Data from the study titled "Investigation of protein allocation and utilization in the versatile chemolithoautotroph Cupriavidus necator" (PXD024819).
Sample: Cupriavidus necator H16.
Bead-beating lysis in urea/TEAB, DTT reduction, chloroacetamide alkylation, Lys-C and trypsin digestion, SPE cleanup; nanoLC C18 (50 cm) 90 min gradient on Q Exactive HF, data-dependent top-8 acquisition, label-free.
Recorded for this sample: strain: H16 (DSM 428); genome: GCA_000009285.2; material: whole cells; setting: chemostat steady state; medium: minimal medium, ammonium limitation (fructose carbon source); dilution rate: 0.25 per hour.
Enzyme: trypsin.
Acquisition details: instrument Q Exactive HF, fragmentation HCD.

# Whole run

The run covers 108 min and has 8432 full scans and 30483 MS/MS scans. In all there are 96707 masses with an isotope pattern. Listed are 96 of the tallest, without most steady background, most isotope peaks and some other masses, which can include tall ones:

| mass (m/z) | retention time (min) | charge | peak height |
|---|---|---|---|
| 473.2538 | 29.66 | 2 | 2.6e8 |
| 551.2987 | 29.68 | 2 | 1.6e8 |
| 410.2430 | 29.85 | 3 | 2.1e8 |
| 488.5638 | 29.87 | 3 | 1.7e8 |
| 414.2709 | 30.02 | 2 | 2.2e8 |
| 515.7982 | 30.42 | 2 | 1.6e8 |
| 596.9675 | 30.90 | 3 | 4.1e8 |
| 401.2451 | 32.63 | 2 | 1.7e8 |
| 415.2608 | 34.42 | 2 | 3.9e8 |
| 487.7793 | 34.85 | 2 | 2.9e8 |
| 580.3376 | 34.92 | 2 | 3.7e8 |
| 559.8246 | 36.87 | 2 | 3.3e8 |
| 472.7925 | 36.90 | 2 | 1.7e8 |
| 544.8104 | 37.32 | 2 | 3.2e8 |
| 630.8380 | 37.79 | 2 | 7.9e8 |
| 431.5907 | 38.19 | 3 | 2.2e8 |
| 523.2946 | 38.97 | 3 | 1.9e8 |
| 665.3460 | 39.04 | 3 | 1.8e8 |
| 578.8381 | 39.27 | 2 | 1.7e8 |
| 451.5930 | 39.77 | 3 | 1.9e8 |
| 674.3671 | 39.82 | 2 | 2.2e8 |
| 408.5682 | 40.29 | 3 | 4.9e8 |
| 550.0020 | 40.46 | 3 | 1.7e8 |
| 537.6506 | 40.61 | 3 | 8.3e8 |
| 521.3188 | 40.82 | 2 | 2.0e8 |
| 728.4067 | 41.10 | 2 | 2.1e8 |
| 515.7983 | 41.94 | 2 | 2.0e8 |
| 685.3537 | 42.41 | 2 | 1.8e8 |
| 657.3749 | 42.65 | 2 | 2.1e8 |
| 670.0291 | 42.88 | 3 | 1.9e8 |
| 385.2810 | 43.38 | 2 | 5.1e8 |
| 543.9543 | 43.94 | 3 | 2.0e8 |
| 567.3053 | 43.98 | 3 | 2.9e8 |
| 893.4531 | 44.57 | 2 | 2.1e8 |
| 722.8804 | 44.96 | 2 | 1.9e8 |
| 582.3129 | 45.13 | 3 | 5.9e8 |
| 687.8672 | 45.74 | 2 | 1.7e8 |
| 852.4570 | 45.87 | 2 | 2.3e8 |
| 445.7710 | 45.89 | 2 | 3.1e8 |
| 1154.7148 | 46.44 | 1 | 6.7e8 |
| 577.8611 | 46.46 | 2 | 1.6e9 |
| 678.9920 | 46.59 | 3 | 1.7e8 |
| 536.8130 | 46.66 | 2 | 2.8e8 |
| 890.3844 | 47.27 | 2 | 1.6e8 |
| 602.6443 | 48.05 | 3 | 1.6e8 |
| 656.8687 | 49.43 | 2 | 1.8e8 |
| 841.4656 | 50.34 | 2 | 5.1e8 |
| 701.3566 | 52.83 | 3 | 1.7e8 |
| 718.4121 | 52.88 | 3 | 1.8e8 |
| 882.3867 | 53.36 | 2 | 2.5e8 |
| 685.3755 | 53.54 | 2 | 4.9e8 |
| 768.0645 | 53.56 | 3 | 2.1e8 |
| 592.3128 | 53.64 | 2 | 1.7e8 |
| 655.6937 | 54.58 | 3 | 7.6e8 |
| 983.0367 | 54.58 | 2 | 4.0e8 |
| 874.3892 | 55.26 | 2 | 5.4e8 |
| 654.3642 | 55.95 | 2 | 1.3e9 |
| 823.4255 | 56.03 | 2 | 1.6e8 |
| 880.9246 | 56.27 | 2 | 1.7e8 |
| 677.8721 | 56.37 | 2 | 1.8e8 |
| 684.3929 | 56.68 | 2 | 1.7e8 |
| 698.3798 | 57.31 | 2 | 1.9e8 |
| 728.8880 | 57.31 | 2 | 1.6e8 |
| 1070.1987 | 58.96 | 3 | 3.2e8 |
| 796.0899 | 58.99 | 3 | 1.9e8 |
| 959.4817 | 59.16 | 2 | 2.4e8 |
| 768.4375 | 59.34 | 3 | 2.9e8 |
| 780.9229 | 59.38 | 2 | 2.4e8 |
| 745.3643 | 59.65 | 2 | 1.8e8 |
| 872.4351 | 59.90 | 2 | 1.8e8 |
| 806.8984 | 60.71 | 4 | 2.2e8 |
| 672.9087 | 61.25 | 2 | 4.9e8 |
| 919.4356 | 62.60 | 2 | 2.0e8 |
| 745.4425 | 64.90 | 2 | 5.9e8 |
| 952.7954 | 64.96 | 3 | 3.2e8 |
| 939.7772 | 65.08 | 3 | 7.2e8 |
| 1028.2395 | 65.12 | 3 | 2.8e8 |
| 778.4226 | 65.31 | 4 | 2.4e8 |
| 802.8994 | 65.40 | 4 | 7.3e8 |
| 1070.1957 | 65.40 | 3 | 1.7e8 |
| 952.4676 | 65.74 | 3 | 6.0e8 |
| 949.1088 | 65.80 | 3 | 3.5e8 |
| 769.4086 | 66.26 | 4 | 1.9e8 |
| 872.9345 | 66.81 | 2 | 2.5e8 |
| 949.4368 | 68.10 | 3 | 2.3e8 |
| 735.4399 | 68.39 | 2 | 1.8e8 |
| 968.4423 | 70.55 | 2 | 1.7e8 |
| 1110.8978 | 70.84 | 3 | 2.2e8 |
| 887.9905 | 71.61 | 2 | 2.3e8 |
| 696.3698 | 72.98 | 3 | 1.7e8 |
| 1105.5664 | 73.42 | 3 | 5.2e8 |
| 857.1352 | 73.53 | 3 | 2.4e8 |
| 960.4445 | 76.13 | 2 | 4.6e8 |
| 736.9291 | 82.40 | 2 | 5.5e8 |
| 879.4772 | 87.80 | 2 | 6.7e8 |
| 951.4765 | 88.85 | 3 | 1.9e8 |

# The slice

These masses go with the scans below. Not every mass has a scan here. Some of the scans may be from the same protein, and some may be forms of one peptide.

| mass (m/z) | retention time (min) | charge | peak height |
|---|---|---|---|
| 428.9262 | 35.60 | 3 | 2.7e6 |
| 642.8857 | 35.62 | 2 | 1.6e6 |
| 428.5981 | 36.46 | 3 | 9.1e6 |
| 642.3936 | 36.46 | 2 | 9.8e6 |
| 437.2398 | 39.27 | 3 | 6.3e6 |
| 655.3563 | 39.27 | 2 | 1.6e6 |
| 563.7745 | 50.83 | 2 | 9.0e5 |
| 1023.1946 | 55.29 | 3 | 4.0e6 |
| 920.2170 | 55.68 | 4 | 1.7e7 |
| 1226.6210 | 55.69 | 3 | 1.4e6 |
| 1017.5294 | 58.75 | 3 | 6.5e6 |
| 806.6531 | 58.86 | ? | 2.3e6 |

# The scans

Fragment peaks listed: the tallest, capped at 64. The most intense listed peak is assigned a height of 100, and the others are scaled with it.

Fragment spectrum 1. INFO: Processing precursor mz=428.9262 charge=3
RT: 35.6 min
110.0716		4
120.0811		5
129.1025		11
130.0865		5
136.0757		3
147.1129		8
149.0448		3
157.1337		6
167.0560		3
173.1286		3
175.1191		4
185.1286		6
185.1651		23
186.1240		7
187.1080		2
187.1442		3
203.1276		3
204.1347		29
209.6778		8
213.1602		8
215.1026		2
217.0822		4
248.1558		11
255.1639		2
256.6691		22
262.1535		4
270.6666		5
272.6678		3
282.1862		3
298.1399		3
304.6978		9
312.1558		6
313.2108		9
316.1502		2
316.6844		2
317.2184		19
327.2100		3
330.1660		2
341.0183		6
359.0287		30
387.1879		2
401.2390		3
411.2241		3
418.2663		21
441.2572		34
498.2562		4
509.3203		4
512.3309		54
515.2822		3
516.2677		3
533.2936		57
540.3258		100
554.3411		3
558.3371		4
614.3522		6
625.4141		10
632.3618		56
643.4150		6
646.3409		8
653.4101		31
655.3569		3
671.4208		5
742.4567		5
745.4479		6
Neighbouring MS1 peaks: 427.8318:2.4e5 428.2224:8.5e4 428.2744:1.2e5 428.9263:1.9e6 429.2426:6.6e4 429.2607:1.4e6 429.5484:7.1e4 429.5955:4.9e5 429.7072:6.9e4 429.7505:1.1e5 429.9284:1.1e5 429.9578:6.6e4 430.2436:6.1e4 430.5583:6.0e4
Fragment annotation:
y1-18 129.1025
y1-17 130.0865
y1 147.1129
int. VL-28 185.1651
y2-18 186.1240
y2-17 187.1080
y2 204.1347
int. VL 213.1602
int. VN[Deamidated] 215.1026
int. N[Deamidated]T 217.0822
b5-17^2 262.1535
b5^2 270.6666
int. VN[Deamidated]T-18 298.1399
int. N[Deamidated]TL-18 312.1558
int. VN[Deamidated]T 316.1502
y6^2 316.6844
y3 317.2184
int. N[Deamidated]TL 330.1660
int. N[Deamidated]TLG 387.1879
y4-17 401.2390
y4 418.2663
b4 441.2572
a5 512.3309
y5-18 515.2822
y5-17 516.2677
y5 533.2936
b5 540.3258
y6-18 614.3522
a6 625.4141
y6 632.3618
b6 653.4101
y7 745.4479
Proposed sequence: GRLNVLVN[Deamidated]TLGK, 99%

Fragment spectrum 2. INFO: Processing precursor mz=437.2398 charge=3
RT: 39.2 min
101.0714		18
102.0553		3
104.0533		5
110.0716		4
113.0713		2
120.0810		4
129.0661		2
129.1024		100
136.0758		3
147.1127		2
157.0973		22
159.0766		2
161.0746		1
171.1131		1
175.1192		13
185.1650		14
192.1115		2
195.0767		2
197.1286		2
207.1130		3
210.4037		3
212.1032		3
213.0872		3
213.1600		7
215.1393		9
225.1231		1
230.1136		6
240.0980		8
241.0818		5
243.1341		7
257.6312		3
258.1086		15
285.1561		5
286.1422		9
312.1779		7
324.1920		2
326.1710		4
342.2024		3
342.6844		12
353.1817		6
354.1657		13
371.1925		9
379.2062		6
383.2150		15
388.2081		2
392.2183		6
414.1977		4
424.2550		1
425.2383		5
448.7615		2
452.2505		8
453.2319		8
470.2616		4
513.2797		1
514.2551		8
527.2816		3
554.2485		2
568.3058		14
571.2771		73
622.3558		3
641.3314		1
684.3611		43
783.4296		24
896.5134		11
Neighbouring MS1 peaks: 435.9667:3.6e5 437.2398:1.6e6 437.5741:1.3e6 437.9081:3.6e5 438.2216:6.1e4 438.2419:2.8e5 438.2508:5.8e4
Fragment annotation:
imm Q 101.0714
imm E 102.0553
imm M 104.0533
imm H 110.0716
a2 129.1024
b2 157.0973
int. IG 171.1131
y1 175.1192
int. IV-28 185.1650
y3^2 192.1115
int. IV 213.1600
int. EI-28 215.1393
int. EI-18 225.1231
int. QE-28 230.1136
int. QE-18 240.0980
int. EI 243.1341
y4^2 257.6312
int. QE 258.1086
b3 285.1561
y5^2 286.1422
y2 312.1779
int. EIV-18 324.1920
int. EIV 342.2024
y6^2 342.6844
int. QEI-18 353.1817
int. QEI 371.1925
y3 383.2150
y7^2 392.2183
b4 414.1977
y8^2 448.7615
int. VQEI 470.2616
y9^2 513.2797
y4 514.2551
b5 527.2816
y5-17 554.2485
b11^2 568.3058
y5 571.2771
y6 684.3611
y7 783.4296
y8 896.5134
Proposed sequence: GVQEIVIGMAHR, 99%

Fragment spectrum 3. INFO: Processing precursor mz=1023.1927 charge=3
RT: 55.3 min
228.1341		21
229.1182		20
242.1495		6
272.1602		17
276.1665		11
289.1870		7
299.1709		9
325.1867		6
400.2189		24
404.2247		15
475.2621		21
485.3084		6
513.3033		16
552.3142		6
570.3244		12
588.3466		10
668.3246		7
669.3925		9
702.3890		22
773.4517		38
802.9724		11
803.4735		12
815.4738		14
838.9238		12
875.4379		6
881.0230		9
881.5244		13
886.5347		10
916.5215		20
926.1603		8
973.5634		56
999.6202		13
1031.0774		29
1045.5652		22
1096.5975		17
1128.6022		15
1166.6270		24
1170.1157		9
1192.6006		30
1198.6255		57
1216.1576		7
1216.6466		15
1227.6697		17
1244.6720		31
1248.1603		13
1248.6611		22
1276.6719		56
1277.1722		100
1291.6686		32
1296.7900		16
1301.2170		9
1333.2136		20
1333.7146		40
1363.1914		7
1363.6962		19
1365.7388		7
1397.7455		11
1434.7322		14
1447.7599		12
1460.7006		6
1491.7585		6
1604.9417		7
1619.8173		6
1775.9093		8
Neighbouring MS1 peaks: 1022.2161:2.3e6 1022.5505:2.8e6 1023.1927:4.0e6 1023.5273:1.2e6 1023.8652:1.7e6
Fragment annotation:
b2 229.1182
y2 276.1665
int. NLA 299.1709
int. PVQ 325.1867
y3 404.2247
y4 475.2621
y5 588.3466
y6 702.3890
y7 815.4738
b17^2 838.9238
y8 916.5215
y9 1045.5652
y10-64 1128.6022
y10 1192.6006
b12-18 1198.6255
y11-64 1227.6697
y11 1291.6686
y26^2 1363.1914
b13 1363.6962
b14 1434.7322
y13 1447.7599
b15 1491.7585
b16 1619.8173
b18 1775.9093
Proposed sequence: EVLPVQVHGDAAFAGQGVVM[Oxidation]ETLNLAQTR picked at isotope +1, 99%

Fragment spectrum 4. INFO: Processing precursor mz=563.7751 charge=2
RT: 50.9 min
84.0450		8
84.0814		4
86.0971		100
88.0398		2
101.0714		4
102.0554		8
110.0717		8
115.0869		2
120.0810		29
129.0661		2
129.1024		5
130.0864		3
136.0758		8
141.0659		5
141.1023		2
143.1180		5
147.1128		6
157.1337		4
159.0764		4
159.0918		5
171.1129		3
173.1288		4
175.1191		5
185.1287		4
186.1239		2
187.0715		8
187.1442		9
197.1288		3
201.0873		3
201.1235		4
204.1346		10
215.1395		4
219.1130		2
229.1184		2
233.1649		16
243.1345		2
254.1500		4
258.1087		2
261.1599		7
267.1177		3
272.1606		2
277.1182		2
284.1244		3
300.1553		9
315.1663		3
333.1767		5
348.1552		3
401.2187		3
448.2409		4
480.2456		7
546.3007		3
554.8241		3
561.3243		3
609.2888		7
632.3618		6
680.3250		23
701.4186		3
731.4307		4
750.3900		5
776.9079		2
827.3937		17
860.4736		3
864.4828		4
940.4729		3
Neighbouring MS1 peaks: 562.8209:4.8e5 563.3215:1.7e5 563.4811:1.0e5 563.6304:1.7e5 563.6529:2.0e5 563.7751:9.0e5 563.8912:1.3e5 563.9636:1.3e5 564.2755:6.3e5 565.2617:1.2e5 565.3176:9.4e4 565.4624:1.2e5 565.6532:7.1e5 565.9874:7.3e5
Fragment annotation:
imm E-18 84.0450
imm K-17 84.0814
imm L/I 86.0971
imm D 88.0398
imm E 102.0554
imm F 120.0810
y1-18 129.1024
y1-17 130.0864
y1 147.1128
a2 159.0764
y2-18 186.1239
b2 187.0715
int. AE 201.0873
int. DL-28 201.1235
y2 204.1346
int. FA 219.1130
int. DL 229.1184
int. LF-28 233.1649
int. LF 261.1599
a3 272.1606
int. EF 277.1182
b3 300.1553
y3-18 315.1663
y3 333.1767
int. FAE 348.1552
y4 480.2456
y5 609.2888
y6 680.3250
y7 827.3937
y8 940.4729
Proposed sequence: ADLFAEFEGK, 99%

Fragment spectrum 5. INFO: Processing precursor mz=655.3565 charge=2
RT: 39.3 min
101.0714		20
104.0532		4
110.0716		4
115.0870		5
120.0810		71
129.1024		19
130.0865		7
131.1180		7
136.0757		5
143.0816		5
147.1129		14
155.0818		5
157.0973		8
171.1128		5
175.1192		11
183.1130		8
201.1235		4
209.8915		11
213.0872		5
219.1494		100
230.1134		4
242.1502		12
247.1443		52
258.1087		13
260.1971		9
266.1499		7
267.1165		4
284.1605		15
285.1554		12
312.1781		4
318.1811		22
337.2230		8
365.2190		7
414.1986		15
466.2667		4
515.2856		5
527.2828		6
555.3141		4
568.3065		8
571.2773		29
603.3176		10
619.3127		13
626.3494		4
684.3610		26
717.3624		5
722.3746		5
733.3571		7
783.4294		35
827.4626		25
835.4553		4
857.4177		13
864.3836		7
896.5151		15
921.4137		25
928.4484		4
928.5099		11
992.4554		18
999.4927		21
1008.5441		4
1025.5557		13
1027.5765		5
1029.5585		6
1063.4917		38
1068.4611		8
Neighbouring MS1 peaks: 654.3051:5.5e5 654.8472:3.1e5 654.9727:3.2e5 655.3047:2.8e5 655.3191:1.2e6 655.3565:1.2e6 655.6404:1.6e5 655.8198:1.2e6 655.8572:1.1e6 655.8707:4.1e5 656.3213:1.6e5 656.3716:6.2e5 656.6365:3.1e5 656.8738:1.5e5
Same neutral mass as scan 2, at another charge and at about the same time. Recurring here: scan 2's b5, b11^2, y1, y2, y5, y6, y7 and y8.
Fragment annotation:
imm Q 101.0714
imm M 104.0532
imm H 110.0716
a2 129.1024
b2 157.0973
y1 175.1192
b3 285.1554
y2 312.1781
b4 414.1986
b5 527.2828
b11^2 568.3065
y5 571.2773
b6 626.3494
y6 684.3610
y7 783.4294
y8 896.5151
y9 1025.5557
Proposed sequence: GVQEIVIGMAHR, 99%
Another precursor seems to contribute: FVAAGMNPM[Oxidation]DLK, 2+, precursor 655.32. Ions: y1 147.1129, b2 247.1443, y2 260.1971, b3 318.1811, y5 619.3127, y6 733.3571, y8 921.4137, y9 992.4554, y10 1063.4917

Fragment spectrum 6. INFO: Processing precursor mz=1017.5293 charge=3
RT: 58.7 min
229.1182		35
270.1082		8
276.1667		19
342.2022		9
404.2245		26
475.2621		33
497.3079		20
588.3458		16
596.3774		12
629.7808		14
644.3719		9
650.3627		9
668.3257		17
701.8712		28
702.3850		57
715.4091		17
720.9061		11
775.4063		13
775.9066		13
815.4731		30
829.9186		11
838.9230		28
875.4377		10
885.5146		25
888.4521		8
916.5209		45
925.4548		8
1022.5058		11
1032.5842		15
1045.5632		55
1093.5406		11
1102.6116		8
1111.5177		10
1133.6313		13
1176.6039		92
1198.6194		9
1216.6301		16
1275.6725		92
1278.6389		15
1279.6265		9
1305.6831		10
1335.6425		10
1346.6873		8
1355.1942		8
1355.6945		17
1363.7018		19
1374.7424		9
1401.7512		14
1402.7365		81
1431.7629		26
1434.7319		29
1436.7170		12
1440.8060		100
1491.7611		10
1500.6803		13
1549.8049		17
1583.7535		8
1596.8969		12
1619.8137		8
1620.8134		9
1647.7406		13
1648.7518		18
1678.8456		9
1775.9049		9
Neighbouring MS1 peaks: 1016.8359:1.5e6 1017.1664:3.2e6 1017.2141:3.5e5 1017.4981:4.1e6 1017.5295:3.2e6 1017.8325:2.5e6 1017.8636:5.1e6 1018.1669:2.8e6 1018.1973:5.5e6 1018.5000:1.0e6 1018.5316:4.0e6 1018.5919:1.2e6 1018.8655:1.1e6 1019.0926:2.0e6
Fragment annotation:
b2 229.1182
y2 276.1667
b3 342.2022
y3 404.2245
y4 475.2621
y5 588.3458
y6 702.3850
y7 815.4731
b17-18^2 829.9186
b17^2 838.9230
b18^2 888.4521
y8 916.5209
y9 1045.5632
y10 1176.6039
b12-18 1198.6194
b12 1216.6301
y11 1275.6725
y26^2 1355.1942
y26^2 iso1 1355.6945
b13 1363.7018
y12 1374.7424
y27-18^2 1402.7365
y13 1431.7629
b14 1434.7319
b15 1491.7611
b16 1619.8137
b16 iso1 1620.8134
b18 1775.9049
Proposed sequence: EVLPVQVHGDAAFAGQGVVMETLNLAQTR, 99%
Another precursor seems to contribute: VHGLSGVM[Oxidation]QGEM[Oxidation]LEFPGNTFGLALNLER, 3+, precursor 1016.84. Ions: y5 644.3719, b7 650.3627, y6 715.4091, y8 885.5146, b9 925.4548, y9 1032.5842, b11 1111.5177, y10 1133.6313, y13 1401.7512, b14 1500.6803, b15 1647.7406

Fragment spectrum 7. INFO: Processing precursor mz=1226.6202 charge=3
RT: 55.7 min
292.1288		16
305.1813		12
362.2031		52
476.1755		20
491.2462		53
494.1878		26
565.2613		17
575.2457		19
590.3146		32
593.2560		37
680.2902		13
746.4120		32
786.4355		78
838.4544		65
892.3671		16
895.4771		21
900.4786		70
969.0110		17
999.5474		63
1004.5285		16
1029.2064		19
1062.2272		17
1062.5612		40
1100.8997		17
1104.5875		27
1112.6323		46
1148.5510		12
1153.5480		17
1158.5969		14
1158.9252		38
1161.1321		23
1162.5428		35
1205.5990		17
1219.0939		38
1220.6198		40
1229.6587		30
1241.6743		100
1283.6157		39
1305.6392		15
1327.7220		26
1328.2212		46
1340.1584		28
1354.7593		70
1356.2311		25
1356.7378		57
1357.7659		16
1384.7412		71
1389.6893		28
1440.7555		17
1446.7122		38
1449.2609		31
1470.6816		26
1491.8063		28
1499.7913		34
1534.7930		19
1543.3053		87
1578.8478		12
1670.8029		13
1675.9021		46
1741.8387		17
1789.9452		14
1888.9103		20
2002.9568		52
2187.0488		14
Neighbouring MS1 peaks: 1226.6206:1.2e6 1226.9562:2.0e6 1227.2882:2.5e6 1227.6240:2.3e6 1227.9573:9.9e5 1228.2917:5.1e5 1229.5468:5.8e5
Fragment annotation:
b3 292.1288
y3 305.1813
y4 362.2031
b5-18 476.1755
y5 491.2462
b5 494.1878
a6 565.2613
b6-18 575.2457
y6 590.3146
b6 593.2560
b7 680.2902
y14^2 746.4120
y8 786.4355
y16^2 838.4544
b9-18 892.3671
y17^2 895.4771
y9 900.4786
y18^2 969.0110
y10 999.5474
y19^2 1004.5285
y21^2 1104.5875
y11 1112.6323
b23-18^2 1153.5480
y34^3 1158.5969
y34^3 iso1 1158.9252
y22^2 1161.1321
b23^2 1162.5428
b24^2 1219.0939
p-18^3 1220.6198
y23^2 1229.6587
y12 1241.6743
b25^2 1283.6157
y25^2 1327.7220
y25^2 iso1 1328.2212
b26^2 1340.1584
y13 1354.7593
y26^2 1356.2311
y26^2 iso1 1356.7378
y27^2 1384.7412
b27^2 1389.6893
y28-17^2 1440.7555
b28^2 1446.7122
y28^2 1449.2609
b15 1470.6816
y14 1491.8063
y29^2 1499.7913
y30-17^2 1534.7930
y30^2 1543.3053
y15 1578.8478
b17 1670.8029
y16 1675.9021
b18 1741.8387
y17 1789.9452
b19 1888.9103
b20 2002.9568
b22 2187.0488
Proposed sequence: GFSSDVSTEGGPVHLSLAFNPSHLEIVNPVVEGSAK, 99%

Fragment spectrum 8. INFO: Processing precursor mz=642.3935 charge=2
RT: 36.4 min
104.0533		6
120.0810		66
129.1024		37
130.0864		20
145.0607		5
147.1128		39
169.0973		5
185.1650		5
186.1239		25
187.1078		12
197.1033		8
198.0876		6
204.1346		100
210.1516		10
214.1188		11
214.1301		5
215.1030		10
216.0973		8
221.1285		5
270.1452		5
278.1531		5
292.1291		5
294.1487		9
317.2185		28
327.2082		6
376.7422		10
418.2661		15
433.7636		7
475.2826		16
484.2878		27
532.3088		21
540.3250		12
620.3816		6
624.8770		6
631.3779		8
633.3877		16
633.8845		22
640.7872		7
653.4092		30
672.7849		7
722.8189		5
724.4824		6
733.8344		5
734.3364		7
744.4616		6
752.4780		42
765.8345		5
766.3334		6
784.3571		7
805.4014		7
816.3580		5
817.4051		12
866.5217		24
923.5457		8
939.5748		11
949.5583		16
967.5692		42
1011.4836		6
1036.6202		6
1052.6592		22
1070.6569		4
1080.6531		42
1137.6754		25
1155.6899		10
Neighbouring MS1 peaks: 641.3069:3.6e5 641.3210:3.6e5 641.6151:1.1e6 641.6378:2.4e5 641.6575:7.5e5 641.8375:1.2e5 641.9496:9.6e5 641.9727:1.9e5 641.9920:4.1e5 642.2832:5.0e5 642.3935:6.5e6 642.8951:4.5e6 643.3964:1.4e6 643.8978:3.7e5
Compared with scan 1, this peptide measures about 0.98 Da lighter. Recurring here: scan 1's b5, b6, y1, y2, y3 and y4. Moved by the same mass: that scan's y5 to 532.3088, y6 to 631.3779, y7 to 744.4616.
Fragment annotation:
y1-18 129.1024
y1-17 130.0864
y1 147.1128
y2-18 186.1239
y2-17 187.1078
b2-17 197.1033
int. NT-18 198.0876
y2 204.1346
int. NV 214.1188
b2 214.1301
int. NT 216.0973
y3 317.2185
b7^2 376.7422
y4 418.2661
b8^2 433.7636
b9-18^2 475.2826
b9^2 484.2878
y5 532.3088
b5 540.3250
y6 631.3779
p-18^2 633.3877
p-17^2 633.8845
b6 653.4092
a7 724.4824
y7 744.4616
b7 752.4780
b8 866.5217
a9 939.5748
b9-18 949.5583
b9 967.5692
a10 1052.6592
y10 1070.6569
b10 1080.6531
b11 1137.6754
Proposed sequence: GRLNVLVNTLGK, 99%

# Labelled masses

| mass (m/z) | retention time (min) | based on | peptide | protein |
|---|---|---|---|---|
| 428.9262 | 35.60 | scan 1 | GRLNVLVN[Deamidated]TLGK | odhA |
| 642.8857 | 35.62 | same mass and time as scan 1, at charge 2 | GRLNVLVN[Deamidated]TLGK | odhA |
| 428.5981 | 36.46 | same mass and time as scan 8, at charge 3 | GRLNVLVNTLGK | odhA |
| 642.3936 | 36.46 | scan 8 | GRLNVLVNTLGK | odhA |
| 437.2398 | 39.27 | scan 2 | GVQEIVIGMAHR | odhA |
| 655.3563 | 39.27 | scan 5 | GVQEIVIGMAHR | odhA |
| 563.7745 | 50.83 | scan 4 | ADLFAEFEGK | odhA |
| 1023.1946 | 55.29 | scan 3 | EVLPVQVHGDAAFAGQGVVM[Oxidation]ETLNLAQTR picked at isotope +1 | odhA |
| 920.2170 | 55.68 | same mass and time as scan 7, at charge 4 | GFSSDVSTEGGPVHLSLAFNPSHLEIVNPVVEGSAK | odhA |
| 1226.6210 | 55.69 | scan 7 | GFSSDVSTEGGPVHLSLAFNPSHLEIVNPVVEGSAK | odhA |
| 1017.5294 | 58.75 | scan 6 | EVLPVQVHGDAAFAGQGVVMETLNLAQTR | odhA |
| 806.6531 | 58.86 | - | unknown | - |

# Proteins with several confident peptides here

- Scans 1, 2, 3, 4, 5, 6, 7 and 8: 5 peptides of 2-oxoglutarate dehydrogenase E1 component (odhA, Q59106). These scans cover residues 254-277, 280-289, 304-339 and 352-380 of its 950 residues.